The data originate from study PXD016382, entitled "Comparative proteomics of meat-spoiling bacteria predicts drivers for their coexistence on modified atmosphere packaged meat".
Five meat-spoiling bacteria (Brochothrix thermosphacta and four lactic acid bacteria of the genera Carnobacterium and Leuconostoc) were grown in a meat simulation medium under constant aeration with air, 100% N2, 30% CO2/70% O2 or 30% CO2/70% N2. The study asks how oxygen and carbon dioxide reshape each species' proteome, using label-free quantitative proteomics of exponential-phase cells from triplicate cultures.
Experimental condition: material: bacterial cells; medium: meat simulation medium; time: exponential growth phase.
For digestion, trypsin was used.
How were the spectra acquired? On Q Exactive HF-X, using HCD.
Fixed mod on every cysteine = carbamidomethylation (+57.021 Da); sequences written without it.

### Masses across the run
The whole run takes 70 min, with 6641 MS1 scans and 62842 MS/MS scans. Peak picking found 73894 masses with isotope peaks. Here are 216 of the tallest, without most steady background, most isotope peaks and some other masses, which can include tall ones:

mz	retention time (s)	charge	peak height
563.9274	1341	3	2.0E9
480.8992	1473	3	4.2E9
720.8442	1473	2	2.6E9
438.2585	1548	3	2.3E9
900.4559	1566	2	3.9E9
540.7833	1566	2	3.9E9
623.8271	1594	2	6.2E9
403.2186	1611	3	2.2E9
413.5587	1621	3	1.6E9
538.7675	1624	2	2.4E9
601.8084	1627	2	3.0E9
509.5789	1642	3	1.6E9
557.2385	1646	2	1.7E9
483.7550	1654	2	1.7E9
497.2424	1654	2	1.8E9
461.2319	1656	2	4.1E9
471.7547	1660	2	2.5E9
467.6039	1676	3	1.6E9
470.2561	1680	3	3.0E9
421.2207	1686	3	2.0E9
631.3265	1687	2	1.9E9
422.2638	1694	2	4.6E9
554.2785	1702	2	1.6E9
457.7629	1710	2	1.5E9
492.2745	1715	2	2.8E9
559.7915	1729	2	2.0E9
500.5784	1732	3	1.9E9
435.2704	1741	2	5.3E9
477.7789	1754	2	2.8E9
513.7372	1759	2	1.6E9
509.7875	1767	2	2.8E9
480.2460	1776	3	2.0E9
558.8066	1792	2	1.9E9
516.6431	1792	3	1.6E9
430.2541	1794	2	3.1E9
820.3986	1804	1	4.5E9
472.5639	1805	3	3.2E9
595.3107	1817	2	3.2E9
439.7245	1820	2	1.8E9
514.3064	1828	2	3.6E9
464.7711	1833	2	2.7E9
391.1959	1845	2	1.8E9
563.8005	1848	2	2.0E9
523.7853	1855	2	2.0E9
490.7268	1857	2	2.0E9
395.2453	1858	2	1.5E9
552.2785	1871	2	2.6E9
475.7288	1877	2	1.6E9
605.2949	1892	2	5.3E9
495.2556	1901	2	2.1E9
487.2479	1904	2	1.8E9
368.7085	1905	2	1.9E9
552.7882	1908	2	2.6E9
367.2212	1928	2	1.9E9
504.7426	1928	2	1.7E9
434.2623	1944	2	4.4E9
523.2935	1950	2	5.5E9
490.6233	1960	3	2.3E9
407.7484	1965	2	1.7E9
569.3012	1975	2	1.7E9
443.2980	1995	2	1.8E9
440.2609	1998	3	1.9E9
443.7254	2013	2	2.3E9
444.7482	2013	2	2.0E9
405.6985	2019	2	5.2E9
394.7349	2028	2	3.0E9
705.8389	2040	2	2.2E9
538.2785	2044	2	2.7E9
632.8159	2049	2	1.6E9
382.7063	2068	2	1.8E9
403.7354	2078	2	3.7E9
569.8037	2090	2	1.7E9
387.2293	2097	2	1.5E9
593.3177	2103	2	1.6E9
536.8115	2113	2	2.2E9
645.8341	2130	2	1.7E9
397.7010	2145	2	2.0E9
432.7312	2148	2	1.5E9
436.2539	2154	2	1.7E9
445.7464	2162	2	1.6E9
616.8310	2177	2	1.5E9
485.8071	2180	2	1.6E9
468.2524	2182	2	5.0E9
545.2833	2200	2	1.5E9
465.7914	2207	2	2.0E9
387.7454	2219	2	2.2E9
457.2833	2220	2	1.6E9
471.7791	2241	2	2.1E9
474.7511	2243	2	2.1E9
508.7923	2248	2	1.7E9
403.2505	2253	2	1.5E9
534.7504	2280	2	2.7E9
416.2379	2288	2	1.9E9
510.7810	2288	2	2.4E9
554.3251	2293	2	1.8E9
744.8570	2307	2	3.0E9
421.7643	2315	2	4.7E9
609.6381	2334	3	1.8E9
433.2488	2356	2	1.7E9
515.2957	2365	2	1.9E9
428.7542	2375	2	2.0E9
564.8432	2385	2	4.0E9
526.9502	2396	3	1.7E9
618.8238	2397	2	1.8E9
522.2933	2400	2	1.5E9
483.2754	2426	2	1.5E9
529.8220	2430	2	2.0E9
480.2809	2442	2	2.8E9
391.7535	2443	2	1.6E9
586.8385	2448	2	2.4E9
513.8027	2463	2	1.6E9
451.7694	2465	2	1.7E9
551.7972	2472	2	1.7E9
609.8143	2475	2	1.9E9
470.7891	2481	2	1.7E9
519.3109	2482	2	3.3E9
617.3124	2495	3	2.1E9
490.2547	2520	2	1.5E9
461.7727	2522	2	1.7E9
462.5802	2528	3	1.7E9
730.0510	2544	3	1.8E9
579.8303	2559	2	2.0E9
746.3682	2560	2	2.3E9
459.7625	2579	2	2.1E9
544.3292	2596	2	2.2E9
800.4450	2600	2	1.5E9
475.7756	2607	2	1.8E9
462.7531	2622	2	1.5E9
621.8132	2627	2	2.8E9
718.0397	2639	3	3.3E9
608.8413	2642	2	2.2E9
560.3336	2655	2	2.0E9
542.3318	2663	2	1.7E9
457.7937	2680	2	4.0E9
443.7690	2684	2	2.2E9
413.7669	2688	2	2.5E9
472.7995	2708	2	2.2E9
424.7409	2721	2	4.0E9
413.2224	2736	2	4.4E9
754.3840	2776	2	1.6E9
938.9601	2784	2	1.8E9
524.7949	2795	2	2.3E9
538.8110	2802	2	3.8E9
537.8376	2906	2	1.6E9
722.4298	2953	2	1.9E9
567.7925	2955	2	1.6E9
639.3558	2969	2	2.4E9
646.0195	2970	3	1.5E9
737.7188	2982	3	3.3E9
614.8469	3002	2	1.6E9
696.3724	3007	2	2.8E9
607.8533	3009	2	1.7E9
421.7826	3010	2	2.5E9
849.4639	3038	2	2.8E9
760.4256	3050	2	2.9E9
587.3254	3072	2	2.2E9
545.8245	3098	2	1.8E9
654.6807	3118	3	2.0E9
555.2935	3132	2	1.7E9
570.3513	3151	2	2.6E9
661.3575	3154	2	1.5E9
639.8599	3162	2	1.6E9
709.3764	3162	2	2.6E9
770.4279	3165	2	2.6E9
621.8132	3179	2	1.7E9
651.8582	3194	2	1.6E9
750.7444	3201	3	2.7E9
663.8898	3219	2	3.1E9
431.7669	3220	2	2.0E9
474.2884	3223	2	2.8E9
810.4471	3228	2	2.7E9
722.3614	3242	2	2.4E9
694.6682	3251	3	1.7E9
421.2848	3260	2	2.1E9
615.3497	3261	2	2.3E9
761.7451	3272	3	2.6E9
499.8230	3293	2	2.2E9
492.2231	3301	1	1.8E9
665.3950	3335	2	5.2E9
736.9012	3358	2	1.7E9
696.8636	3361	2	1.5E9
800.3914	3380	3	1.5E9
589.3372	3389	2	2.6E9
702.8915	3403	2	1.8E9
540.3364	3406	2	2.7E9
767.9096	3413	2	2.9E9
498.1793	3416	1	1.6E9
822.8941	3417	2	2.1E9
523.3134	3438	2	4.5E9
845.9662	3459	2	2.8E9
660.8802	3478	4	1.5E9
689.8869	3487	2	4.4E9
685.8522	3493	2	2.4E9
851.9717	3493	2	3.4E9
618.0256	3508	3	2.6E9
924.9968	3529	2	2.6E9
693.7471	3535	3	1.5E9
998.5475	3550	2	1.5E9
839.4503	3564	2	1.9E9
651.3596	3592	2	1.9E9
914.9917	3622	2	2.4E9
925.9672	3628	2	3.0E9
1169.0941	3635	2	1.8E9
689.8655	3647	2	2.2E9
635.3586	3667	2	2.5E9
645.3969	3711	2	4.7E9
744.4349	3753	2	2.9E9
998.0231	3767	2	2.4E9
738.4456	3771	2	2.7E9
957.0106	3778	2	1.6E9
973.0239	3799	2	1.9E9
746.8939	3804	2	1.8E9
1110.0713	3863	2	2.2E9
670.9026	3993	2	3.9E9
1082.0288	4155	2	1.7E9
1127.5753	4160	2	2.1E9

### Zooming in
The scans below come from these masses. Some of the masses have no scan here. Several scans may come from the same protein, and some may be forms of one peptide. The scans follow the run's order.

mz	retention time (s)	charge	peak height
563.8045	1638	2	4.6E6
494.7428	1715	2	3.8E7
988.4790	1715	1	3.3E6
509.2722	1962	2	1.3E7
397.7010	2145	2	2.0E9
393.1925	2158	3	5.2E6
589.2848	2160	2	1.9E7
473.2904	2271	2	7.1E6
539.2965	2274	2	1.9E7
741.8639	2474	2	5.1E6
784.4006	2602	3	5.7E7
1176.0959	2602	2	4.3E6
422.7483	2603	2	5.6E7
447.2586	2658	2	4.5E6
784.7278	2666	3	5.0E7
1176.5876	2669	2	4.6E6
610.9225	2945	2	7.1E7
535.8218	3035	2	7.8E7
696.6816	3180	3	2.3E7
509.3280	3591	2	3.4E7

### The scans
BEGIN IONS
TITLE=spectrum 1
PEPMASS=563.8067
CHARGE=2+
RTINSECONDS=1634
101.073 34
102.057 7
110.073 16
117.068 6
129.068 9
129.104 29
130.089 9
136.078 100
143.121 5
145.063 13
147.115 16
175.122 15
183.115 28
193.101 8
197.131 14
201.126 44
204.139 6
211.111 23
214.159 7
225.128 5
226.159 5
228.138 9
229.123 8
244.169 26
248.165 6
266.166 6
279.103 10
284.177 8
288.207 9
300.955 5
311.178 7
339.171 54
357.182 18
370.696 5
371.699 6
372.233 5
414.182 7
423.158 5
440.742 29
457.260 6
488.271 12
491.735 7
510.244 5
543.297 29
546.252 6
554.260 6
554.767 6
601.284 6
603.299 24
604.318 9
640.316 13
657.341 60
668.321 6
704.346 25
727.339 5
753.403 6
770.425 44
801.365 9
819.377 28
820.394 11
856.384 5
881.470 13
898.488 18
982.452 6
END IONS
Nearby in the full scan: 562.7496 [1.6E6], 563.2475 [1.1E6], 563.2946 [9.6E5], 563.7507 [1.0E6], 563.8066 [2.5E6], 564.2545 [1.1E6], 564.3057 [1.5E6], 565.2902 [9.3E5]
Peaks accounted for: 147.12 y1, 244.17 y2, 372.23 y3, 543.30 y5, 657.34 y6, 770.43 y7, 898.49 y8, 229.12 b2, 357.18 b3, 129.10 y1-H2O, 130.09 y1-NH3, 226.16 y2-H2O, 640.32 y6-NH3, 753.40 y7-NH3, 211.11 b2-H2O, 339.17 b3-H2O, 102.06 a1, 201.13 a2, 414.18 int NGNQ, 101.07 immonium Q
Best candidate: EVQINGNQPK - 0.75; EVQLNGNQPK - 0.25
Leucine and isoleucine cannot be told apart here.
From: Sensor histidine kinase (RAK27_16565, A0AAW9JXE7)

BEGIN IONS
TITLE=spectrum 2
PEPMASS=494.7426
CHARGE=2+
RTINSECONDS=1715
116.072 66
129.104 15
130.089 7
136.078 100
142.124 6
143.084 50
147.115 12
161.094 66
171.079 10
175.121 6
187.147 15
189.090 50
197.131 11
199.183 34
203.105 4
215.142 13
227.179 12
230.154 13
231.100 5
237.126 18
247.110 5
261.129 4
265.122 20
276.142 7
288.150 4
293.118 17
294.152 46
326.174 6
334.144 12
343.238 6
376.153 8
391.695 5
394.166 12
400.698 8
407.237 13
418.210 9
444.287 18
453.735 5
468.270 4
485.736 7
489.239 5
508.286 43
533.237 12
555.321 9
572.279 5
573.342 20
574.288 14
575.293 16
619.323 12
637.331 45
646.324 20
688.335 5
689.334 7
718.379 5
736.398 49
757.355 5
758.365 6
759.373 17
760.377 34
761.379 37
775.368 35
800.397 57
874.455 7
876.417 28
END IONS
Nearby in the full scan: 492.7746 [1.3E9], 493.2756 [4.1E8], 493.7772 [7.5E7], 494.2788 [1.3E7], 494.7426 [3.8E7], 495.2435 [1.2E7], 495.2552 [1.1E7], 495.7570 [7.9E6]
Peaks accounted for: 147.12 y1, 294.15 y2, 407.24 y3, 508.29 y4, 637.33 y5, 800.40 y6, 400.70 y6++, 189.09 b2, 129.10 y1-H2O, 130.09 y1-NH3, 230.15 y2-CH4SO, 276.14 y2-H2O, 343.24 y3-CH4SO, 444.29 y4-CH4SO, 619.32 y5-H2O, 736.40 y6-CH4SO, 391.70 y6-H2O++, 171.08 b2-H2O, 334.14 b3-H2O, 161.09 a2, 485.74 parent-H2O++, 187.15 int TI-CO, 197.13 int TI-H2O, 203.11 int ET-CO, 215.14 int TI, 231.10 int ET, 237.13 int TY-CO, 247.11 int TY-H2O, 261.13 int IM(ox), 265.12 int TY, 293.12 int YE, 376.15 int TYE-H2O, 394.17 int TYE, 136.08 immonium Y
Best candidate: STYETIM(ox)K - 0.99
From: Glutamyl aminopeptidase (pepA, A0AAW9KAD4)

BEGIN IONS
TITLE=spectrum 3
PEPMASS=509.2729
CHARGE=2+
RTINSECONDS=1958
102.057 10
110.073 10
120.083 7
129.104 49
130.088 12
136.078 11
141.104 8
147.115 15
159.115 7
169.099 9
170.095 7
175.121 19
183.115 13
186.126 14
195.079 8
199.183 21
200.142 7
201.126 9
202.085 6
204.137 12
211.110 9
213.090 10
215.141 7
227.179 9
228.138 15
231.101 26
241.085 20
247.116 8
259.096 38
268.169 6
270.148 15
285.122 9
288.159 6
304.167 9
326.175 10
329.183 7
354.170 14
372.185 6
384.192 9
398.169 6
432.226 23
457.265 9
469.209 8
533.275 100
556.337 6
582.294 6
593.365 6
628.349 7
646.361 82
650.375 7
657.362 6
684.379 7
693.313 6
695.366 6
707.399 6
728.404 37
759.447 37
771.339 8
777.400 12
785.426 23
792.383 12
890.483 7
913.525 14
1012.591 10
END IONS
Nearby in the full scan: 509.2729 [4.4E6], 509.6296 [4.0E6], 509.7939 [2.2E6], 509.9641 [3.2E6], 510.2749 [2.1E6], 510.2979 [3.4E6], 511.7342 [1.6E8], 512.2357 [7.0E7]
Peaks accounted for: 175.12 y1, 304.17 y2, 432.23 y3, 533.28 y4, 646.36 y5, 759.45 y6, 259.10 b2, 372.19 b3, 628.35 y5-H2O, 241.09 b2-H2O, 354.17 b3-H2O, 102.06 a1, 231.10 a2, 199.18 int IL-CO, 215.14 int LT, 227.18 int IL
Best candidate: EEILTQER - 0.99
From: Sensor histidine kinase (RAK27_16565, A0AAW9JXE7)

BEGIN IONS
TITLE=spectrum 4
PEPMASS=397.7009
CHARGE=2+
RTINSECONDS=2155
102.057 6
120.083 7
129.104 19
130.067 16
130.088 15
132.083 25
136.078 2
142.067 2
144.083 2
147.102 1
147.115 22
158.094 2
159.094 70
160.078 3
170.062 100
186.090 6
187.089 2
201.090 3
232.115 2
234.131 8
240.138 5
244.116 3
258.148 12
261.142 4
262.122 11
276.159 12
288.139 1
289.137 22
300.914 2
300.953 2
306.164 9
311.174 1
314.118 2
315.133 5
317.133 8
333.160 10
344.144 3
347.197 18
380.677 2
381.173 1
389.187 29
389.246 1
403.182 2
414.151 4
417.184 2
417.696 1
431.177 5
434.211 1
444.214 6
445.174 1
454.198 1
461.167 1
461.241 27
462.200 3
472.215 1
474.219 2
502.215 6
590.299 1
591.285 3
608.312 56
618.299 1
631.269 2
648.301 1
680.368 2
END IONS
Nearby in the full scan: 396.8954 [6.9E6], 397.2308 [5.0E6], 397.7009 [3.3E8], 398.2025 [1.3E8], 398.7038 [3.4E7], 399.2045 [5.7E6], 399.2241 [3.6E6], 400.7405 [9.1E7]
Peaks accounted for: -
Best candidate: unidentified

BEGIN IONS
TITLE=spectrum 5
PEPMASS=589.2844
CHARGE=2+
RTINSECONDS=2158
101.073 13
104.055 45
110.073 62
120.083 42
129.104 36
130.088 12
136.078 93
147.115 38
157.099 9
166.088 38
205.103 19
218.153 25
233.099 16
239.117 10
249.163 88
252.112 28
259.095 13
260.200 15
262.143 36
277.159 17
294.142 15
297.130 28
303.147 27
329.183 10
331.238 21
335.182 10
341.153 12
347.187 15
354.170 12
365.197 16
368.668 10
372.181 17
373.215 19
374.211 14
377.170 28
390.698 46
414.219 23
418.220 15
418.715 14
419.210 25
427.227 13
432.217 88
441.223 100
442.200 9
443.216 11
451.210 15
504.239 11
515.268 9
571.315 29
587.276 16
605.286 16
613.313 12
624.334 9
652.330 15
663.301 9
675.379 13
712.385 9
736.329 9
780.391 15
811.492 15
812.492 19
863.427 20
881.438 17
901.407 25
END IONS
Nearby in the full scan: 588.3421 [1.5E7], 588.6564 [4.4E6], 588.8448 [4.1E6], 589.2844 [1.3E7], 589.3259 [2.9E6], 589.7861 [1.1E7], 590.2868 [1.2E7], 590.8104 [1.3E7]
Peaks accounted for: 166.09 y1, 297.13 y2, 663.30 y5, 901.41 y7, 451.21 y7++, 277.16 b2, 414.22 b3, 515.27 b4, 652.33 b5, 780.39 b6, 390.70 b6++, 881.44 b7, 441.22 b7++, 442.20 y7-H2O++, 863.43 b7-H2O, 432.22 b7-H2O++, 249.16 a2, 624.33 a5, 205.10 int TM-CO, 233.10 int TM, 239.12 int HT, 504.24 int HTHQ, 101.07 immonium Q, 104.06 immonium M, 110.07 immonium H, 120.08 immonium F, 136.08 immonium Y
Best candidate: YIHTHQTMF - 0.99
From: Glutamyl aminopeptidase (pepA, A0AAW9KAD4)

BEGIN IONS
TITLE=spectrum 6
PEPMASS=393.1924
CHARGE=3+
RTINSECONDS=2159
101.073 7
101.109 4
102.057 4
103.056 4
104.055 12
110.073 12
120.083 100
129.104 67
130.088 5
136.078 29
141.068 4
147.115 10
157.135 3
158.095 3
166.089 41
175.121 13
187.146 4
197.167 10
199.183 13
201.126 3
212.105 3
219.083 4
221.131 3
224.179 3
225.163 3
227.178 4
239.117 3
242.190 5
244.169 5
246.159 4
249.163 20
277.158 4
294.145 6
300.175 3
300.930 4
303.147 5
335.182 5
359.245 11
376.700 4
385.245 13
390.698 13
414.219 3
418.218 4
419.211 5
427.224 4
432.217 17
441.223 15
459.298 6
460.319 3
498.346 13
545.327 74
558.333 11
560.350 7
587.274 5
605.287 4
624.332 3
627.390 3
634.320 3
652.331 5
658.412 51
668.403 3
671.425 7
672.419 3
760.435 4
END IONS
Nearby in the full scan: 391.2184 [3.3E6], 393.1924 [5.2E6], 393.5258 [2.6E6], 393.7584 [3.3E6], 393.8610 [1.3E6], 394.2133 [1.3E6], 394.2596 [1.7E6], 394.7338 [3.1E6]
The same neutral mass as scan 5, at another charge and at about the same time. Shared peaks include that scan's b2, b3, b5, b6++, b7++ and y1.
Peaks accounted for: 166.09 y1, 277.16 b2, 414.22 b3, 652.33 b5, 390.70 b6++, 441.22 b7++, 634.32 b5-H2O, 432.22 b7-H2O++, 249.16 a2, 624.33 a5, 101.07 immonium Q, 104.06 immonium M, 110.07 immonium H, 120.08 immonium F, 136.08 immonium Y
Best candidate: YIHTHQTMF - 0.98
From: Glutamyl aminopeptidase (pepA, A0AAW9KAD4)

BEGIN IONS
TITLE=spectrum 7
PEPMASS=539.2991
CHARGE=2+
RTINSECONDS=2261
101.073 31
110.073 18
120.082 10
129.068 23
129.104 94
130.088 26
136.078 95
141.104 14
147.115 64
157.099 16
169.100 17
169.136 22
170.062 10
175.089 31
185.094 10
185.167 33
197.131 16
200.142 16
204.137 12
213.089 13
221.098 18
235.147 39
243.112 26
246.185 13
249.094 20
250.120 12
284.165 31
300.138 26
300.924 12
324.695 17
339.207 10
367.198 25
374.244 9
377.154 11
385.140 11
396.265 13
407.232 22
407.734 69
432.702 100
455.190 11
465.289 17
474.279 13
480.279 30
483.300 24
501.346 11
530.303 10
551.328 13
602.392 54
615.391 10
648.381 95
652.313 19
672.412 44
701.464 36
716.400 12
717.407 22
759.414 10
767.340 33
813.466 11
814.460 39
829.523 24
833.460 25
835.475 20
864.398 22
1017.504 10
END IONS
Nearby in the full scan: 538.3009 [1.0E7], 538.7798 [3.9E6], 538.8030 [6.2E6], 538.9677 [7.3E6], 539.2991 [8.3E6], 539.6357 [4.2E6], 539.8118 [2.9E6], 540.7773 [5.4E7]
Peaks accounted for: 147.12 y1, 374.24 y3, 615.39 y5, 672.41 y6, 835.48 y7, 129.07 b2, 243.11 b3, 129.10 y1-H2O, 130.09 y1-NH3, 101.07 a2, 136.08 immonium Y
Best candidate: AGNYGLQNIK - 0.90
From: Sensor histidine kinase (RAK27_16565, A0AAW9JXE7)
Likely co-fragmented peptide: M(ox)TQVTAALVK (2+, m/z 539.30): 246.19 y2, 249.09 b2, 377.15 b3, 501.35 y5, 602.39 y6, 701.46 y7, 829.52 y8

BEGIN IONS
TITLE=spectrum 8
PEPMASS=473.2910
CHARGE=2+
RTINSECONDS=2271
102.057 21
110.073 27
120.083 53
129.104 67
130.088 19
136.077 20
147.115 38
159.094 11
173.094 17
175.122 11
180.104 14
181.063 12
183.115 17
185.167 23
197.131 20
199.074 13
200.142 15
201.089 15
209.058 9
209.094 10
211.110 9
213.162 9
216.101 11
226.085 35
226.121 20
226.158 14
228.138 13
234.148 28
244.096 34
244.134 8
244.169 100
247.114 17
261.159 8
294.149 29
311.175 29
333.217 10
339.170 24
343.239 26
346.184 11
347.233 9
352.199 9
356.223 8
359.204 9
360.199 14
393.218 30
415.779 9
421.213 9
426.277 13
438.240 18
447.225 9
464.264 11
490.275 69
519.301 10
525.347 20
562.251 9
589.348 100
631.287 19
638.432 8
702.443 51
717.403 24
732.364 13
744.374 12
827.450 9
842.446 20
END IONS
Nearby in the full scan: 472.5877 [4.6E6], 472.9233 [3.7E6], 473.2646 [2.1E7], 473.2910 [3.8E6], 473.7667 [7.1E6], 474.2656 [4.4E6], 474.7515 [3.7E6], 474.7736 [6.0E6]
Peaks accounted for: 147.12 y1, 234.15 y2, 347.23 y3, 589.35 y5, 702.44 y6, 415.78 y7++, 244.13 b2, 129.10 y1-H2O, 130.09 y1-NH3, 226.12 b2-H2O, 356.22 int LLE, 102.06 immonium E
Best candidate: DKLLELSK - 0.99
From: Sensor histidine kinase (RAK27_16565, A0AAW9JXE7)

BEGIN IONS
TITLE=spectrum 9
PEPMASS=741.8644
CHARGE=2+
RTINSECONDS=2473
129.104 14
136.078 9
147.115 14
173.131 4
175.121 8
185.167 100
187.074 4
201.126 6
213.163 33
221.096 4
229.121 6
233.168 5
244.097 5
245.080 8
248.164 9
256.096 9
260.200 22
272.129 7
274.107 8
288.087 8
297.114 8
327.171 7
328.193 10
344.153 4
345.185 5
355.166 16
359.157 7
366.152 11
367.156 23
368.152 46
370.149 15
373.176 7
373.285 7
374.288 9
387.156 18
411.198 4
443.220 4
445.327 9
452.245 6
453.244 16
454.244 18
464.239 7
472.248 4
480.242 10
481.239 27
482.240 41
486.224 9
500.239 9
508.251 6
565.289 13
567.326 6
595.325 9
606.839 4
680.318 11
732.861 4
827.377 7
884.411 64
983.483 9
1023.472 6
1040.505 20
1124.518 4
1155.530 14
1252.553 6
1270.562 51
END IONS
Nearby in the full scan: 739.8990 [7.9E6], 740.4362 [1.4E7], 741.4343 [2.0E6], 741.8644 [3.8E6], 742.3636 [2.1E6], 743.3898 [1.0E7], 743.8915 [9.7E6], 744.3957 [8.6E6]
Peaks accounted for: 147.12 y1, 248.16 y2, 464.24 y4, 565.29 y5, 680.32 y6, 884.41 y8, 983.48 y9, 1040.51 y10, 1155.53 y11, 1270.56 y12, 213.16 b2, 328.19 b3, 443.22 b4, 500.24 b5, 129.10 y1-H2O, 1023.47 y10-NH3, 1252.55 y12-H2O, 185.17 a2, 472.25 a5, 732.86 parent-H2O++, 201.13 int ID-CO, 229.12 int ID, 272.13 int DGV, 288.09 int DDG, 344.15 int IDD, 387.16 int DDGV
Best candidate: VIDDGVGFDTSETK - 0.99
From: Sensor histidine kinase (RAK27_16565, A0AAW9JXE7)

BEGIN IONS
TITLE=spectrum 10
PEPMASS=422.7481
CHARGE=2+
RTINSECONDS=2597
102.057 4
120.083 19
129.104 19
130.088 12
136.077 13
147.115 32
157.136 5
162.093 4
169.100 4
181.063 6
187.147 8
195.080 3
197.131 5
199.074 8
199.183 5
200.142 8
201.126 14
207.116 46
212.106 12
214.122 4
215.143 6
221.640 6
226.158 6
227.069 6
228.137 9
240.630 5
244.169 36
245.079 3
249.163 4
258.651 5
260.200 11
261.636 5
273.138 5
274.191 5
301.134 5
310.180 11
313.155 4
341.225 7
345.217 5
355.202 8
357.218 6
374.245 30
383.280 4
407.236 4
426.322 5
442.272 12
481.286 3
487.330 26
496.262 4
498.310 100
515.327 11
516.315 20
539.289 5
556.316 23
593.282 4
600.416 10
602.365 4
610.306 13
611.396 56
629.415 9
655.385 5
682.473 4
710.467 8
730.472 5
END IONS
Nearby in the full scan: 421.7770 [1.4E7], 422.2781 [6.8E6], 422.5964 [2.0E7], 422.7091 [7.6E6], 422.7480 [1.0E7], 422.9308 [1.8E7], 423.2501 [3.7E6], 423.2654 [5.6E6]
Peaks accounted for: 147.12 y1, 260.20 y2, 374.25 y3, 487.33 y4, 244.17 y4++, 600.42 y5, 245.08 b2, 129.10 y1-H2O, 130.09 y1-NH3, 357.22 y3-NH3, 227.07 b2-H2O, 102.06 a1, 341.23 int LIN
Best candidate: EDLINIK - 0.95
From: Helix-turn-helix domain-containing protein (BN424_mp0015, A0A1Z5AWW9)

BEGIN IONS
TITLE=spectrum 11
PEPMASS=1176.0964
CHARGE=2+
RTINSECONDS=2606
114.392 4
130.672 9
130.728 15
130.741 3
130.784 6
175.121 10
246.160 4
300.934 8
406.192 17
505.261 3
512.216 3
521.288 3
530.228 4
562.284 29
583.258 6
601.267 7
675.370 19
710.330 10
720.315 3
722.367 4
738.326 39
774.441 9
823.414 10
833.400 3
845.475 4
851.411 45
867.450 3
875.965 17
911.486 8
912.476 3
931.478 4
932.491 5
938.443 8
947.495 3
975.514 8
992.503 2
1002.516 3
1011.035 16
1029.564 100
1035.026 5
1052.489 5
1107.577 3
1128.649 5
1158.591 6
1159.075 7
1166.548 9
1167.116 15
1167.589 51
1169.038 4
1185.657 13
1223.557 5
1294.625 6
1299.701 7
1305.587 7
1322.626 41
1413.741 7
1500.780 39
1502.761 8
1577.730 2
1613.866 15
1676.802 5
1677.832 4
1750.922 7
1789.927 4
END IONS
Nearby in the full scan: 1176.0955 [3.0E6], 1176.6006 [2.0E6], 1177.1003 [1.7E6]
Peaks accounted for: 175.12 y1, 246.16 y2, 406.19 y3, 505.26 y4, 562.28 y5, 675.37 y6, 774.44 y7, 845.48 y8, 1029.56 y10, 1185.66 y12, 1299.70 y13, 1413.74 y14, 1500.78 y15, 1613.87 y16, 1750.92 y17, 875.97 y17++, 911.49 y18++, 975.51 y20++, 1011.04 y21++, 530.23 b7, 601.27 b8, 738.33 b9, 851.41 b10, 938.44 b11, 1052.49 b12, 1223.56 b14, 1322.63 b15, 867.45 y17-NH3++, 1002.52 y21-NH3++, 512.22 b7-H2O, 583.26 b8-H2O, 720.32 b9-H2O, 833.40 b10-H2O, 1305.59 b15-NH3, 710.33 a9, 823.41 a10, 1294.63 a15, 1167.59 parent-NH3++
Best candidate: GGTDAGAAHISNNGVPSAVIGVCAR - 0.99
From: Glutamyl aminopeptidase (pepA, A0AAW9KAD4)

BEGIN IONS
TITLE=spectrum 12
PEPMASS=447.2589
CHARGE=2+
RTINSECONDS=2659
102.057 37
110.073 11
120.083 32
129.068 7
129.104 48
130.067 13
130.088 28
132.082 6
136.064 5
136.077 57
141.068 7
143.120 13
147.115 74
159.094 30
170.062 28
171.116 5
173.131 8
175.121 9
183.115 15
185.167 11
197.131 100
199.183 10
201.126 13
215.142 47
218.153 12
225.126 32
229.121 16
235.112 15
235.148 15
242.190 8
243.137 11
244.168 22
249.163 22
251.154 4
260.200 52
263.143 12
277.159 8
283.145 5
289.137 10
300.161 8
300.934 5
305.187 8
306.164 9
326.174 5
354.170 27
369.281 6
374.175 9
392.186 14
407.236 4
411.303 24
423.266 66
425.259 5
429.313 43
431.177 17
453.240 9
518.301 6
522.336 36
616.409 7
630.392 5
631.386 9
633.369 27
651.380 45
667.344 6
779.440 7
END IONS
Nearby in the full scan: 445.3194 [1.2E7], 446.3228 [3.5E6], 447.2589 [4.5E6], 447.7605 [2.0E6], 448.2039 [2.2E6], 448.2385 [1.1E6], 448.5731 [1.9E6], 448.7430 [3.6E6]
Peaks accounted for: 147.12 y1, 260.20 y2, 423.27 y3, 522.34 y4, 651.38 y5, 243.14 b2, 129.10 y1-H2O, 130.09 y1-NH3, 242.19 y2-H2O, 633.37 y5-H2O, 225.13 b2-H2O, 354.17 b3-H2O, 453.24 b4-H2O, 102.06 a1, 215.14 a2, 201.13 int EV-CO, 229.12 int EV, 235.15 int VY-CO, 249.16 int YL-CO, 263.14 int VY, 277.16 int YL, 374.18 int EVY-H2O, 392.19 int EVY, 136.08 immonium Y
Best candidate: ELEVYLK - 0.99
From: Sensor histidine kinase (RAK27_16565, A0AAW9JXE7)

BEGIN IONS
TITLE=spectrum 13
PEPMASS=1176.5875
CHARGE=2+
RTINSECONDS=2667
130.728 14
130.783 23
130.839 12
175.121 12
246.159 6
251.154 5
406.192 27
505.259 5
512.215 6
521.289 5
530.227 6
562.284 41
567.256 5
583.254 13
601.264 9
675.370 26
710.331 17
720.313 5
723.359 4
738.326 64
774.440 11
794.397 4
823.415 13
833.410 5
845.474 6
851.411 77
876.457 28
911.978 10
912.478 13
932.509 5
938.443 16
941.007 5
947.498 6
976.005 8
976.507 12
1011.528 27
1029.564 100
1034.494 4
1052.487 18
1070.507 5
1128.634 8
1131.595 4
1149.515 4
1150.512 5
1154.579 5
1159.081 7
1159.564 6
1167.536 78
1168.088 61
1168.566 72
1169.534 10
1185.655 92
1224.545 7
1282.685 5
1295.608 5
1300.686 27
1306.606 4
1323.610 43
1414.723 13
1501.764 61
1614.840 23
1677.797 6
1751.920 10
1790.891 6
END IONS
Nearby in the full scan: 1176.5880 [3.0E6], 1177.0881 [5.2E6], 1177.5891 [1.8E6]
Against scan 11, this peptide measures about 0.98 Da heavier. Shared peaks include that scan's y3, y4, y5, y6, y7, y8, y10 and y12. Shifted by that mass: scan 11's b14 to 1224.55, b15 to 1323.61, y13 to 1300.69, y14 to 1414.72, y15 to 1501.76.
Peaks accounted for: 175.12 y1, 246.16 y2, 406.19 y3, 505.26 y4, 562.28 y5, 675.37 y6, 774.44 y7, 845.47 y8, 932.51 y9, 1029.56 y10, 1128.63 y11, 1185.66 y12, 1300.69 y13, 1414.72 y14, 1501.76 y15, 1614.84 y16, 1751.92 y17, 876.46 y17++, 911.98 y18++, 947.50 y19++, 976.01 y20++, 1011.53 y21++, 530.23 b7, 601.26 b8, 738.33 b9, 851.41 b10, 938.44 b11, 1052.49 b12, 1224.55 b14, 1323.61 b15, 1677.80 b19, 1790.89 b20, 1282.69 y13-H2O, 512.22 b7-H2O, 583.25 b8-H2O, 720.31 b9-H2O, 1149.52 b13-H2O, 710.33 a9, 823.42 a10, 1295.61 a15, 251.15 int HI, 912.48 y18++ 13C, 976.51 y20++ 13C, 1150.51 b13-H2O 13C
Best candidate: GGTDAGAAHISNN(deam)GVPSAVIGVCAR - 0.99
From: Glutamyl aminopeptidase (pepA, A0AAW9KAD4)

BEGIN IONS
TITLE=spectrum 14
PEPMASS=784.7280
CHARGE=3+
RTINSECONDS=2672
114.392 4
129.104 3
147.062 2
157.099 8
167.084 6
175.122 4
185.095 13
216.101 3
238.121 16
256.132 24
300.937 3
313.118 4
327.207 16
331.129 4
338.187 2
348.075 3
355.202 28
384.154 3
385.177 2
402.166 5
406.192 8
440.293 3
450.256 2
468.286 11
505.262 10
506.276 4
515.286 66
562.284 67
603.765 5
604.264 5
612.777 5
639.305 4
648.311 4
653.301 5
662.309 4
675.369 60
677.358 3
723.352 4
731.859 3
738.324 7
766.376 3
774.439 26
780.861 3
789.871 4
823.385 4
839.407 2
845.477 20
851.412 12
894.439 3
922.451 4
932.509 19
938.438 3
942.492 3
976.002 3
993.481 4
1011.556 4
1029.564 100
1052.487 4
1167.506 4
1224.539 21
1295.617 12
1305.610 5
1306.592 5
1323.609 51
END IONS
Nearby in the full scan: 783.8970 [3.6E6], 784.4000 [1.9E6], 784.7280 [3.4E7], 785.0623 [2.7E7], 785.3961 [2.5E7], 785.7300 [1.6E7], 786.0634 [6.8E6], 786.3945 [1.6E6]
Same neutral mass as scan 13, at another charge and at about the same time. Recurring here: scan 13's y4, y5, y6, y7, y8, y9, y10 and y20++.
Peaks accounted for: 175.12 y1, 406.19 y3, 505.26 y4, 562.28 y5, 675.37 y6, 338.19 y6++, 774.44 y7, 845.48 y8, 932.51 y9, 1029.56 y10, 515.29 y10++, 976.00 y20++, 216.10 b3, 331.13 b4, 402.17 b5, 738.32 b9, 851.41 b10, 938.44 b11, 1052.49 b12, 1167.51 b13, 1224.54 b14, 612.78 b14++, 1323.61 b15, 662.31 b15++, 789.87 b18++, 839.41 b19++, 1011.56 y10-H2O, 506.28 y10-H2O++, 313.12 b4-H2O, 384.15 b5-H2O, 603.77 b14-H2O++, 604.26 b14-NH3++, 1305.61 b15-H2O, 1306.59 b15-NH3, 653.30 b15-H2O++, 780.86 b18-H2O++, 1295.62 a15, 129.10 int GV-CO, 157.10 int GV, 167.08 int PS-H2O, 185.10 int PS, 238.12 int PSA-H2O, 256.13 int PSA, 355.20 int VPSA, 468.29 int PSAVI
Best candidate: GGTDAGAAHISNN(deam)GVPSAVIGVCAR - 0.98
From: Glutamyl aminopeptidase (pepA, A0AAW9KAD4)

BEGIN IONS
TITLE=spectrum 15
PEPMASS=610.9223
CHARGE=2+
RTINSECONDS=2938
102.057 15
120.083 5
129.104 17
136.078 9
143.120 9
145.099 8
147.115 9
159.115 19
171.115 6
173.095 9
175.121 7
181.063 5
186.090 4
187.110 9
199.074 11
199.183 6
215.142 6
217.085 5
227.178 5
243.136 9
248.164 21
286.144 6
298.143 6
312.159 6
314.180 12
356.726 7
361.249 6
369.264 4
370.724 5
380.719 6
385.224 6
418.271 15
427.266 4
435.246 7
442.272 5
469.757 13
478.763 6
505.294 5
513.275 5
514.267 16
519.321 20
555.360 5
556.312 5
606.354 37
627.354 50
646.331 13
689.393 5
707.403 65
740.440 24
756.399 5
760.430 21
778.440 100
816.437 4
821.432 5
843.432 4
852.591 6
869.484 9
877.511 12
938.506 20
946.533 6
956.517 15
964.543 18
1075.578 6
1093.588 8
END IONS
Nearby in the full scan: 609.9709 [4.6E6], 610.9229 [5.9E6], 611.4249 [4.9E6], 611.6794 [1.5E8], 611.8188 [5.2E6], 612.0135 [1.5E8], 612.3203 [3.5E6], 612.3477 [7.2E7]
Peaks accounted for: -
Best candidate: unidentified

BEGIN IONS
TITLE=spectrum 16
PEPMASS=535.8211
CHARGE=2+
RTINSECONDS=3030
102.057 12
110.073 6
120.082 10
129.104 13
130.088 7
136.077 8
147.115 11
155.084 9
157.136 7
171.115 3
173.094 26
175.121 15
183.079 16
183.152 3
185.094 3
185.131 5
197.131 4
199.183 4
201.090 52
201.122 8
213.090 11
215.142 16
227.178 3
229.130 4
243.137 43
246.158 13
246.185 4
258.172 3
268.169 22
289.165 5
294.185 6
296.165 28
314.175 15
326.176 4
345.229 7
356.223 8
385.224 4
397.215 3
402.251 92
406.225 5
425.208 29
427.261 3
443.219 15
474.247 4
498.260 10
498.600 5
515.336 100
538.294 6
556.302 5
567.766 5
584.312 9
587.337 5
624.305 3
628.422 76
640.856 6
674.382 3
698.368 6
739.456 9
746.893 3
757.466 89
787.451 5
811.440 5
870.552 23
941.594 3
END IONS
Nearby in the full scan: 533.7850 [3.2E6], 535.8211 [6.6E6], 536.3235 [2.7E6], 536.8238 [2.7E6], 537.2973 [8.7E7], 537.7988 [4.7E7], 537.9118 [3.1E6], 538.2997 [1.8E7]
Peaks accounted for: 175.12 y1, 246.16 y2, 345.23 y3, 402.25 y4, 515.34 y5, 258.17 y5++, 628.42 y6, 757.47 y7, 870.55 y8, 941.59 y9, 201.09 b2, 314.18 b3, 443.22 b4, 556.30 b5, 229.13 y2-NH3, 385.22 y4-NH3, 739.46 y7-H2O, 183.08 b2-H2O, 296.17 b3-H2O, 425.21 b4-H2O, 538.29 b5-H2O, 102.06 a1, 173.09 a2, 157.14 int AI-CO, 171.12 int LG, 185.13 int AI, 199.18 int IL-CO, 215.14 int IE-CO, 227.18 int IL, 243.14 int IE, 356.22 int IEI, 427.26 int AIEI
Best candidate: EAIEILGVAR - 0.99
From: Helix-turn-helix domain-containing protein (BN424_mp0015, A0A1Z5AWW9)

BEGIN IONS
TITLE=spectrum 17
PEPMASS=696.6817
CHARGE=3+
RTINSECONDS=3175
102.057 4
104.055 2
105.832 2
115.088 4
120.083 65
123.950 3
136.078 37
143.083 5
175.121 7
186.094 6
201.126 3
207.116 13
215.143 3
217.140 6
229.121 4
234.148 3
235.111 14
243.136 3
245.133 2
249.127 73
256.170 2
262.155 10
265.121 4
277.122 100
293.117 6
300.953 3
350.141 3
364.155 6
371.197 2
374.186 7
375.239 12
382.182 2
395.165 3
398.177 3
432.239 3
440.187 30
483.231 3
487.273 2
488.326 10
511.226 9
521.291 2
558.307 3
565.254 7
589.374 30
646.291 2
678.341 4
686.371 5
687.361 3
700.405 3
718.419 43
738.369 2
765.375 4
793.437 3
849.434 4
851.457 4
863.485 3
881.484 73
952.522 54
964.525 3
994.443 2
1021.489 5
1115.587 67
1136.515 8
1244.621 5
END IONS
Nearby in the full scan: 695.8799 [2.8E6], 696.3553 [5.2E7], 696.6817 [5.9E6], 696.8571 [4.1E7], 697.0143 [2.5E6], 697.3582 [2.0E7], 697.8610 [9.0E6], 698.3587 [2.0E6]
Peaks accounted for: 565.25 y5, 678.34 y6, 765.38 y7, 994.44 y9, 245.13 b2, 738.37 b6, 851.46 b7, 964.53 b8, 374.19 y7-H2O++, 217.14 a2, 102.06 immonium E, 104.06 immonium M
Best candidate: MLQIHDILENDSLSTDDK selected as M+1 - 0.85; other - 0.15
From: Helix-turn-helix domain-containing protein (BN424_mp0015, A0A1Z5AWW9)

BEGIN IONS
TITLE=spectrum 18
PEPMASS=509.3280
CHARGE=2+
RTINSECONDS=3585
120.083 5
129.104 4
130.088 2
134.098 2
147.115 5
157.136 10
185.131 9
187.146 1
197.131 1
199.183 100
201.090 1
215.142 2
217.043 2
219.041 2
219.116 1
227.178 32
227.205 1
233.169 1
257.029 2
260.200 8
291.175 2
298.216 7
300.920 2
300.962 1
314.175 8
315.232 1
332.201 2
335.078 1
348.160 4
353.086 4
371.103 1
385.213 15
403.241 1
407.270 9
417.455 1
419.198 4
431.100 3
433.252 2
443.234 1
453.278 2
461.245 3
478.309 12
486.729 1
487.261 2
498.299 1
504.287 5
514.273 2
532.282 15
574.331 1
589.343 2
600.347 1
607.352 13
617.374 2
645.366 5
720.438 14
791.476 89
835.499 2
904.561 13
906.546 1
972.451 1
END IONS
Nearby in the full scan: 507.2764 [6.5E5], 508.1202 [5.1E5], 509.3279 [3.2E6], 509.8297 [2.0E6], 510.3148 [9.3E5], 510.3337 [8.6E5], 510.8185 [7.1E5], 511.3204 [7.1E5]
Peaks accounted for: 147.12 y1, 260.20 y2, 407.27 y3, 478.31 y4, 607.35 y5, 720.44 y6, 791.48 y7, 904.56 y8, 227.18 b2, 298.22 b3, 129.10 y1-H2O, 130.09 y1-NH3, 589.34 y5-H2O, 199.18 a2, 157.14 int IA-CO, 185.13 int IA, 201.09 int EA, 219.12 int AF, 314.18 int AIE, 332.20 int AFL, 348.16 int EAF, 385.21 int AIEA, 461.25 int IEAF, 120.08 immonium F
Best candidate: IIAIEAFLK - 0.99
From: Helix-turn-helix domain-containing protein (BN424_mp0015, A0A1Z5AWW9)

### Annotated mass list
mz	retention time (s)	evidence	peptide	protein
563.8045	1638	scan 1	EVQINGNQPK (I or L uncertain)	Sensor histidine kinase (A0AAW9JXE7)
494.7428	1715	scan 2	STYETIM(ox)K	pepA
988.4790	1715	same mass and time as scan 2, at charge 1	STYETIM(ox)K	pepA
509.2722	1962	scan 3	EEILTQER	Sensor histidine kinase (A0AAW9JXE7)
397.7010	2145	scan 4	unknown	-
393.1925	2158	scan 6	YIHTHQTMF	pepA
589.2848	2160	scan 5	YIHTHQTMF	pepA
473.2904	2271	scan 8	DKLLELSK	Sensor histidine kinase (A0AAW9JXE7)
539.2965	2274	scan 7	AGNYGLQNIK	Sensor histidine kinase (A0AAW9JXE7)
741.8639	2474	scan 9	VIDDGVGFDTSETK	Sensor histidine kinase (A0AAW9JXE7)
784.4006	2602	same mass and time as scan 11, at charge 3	GGTDAGAAHISNNGVPSAVIGVCAR	pepA
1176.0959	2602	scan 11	GGTDAGAAHISNNGVPSAVIGVCAR	pepA
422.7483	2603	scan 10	EDLINIK	Helix-turn-helix domain-containing protein (A0A1Z5AWW9)
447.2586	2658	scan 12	ELEVYLK	Sensor histidine kinase (A0AAW9JXE7)
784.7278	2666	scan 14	GGTDAGAAHISNN(deam)GVPSAVIGVCAR	pepA
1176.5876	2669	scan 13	GGTDAGAAHISNN(deam)GVPSAVIGVCAR	pepA
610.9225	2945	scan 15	unknown	-
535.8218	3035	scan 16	EAIEILGVAR	Helix-turn-helix domain-containing protein (A0A1Z5AWW9)
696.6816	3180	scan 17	MLQIHDILENDSLSTDDK selected as M+1	Helix-turn-helix domain-containing protein (A0A1Z5AWW9)
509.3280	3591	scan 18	IIAIEAFLK	Helix-turn-helix domain-containing protein (A0A1Z5AWW9)

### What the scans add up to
- Scans 1, 3, 7, 8, 9 and 12: 6 peptides of Sensor histidine kinase (RAK27_16565, A0AAW9JXE7). These scans cover residues 124-141, 149-156, 283-289 and 299-322 of its 358 residues.
- Scans 2, 5, 6, 11, 13 and 14: 3 peptides of Glutamyl aminopeptidase (pepA, A0AAW9KAD4). These scans cover residues 295-328 and 350-357 of its 359 residues.
- Scans 10, 16, 17 and 18: 4 peptides of Helix-turn-helix domain-containing protein (BN424_mp0015, A0A1Z5AWW9). These scans cover residues 1-44 of its 93 residues.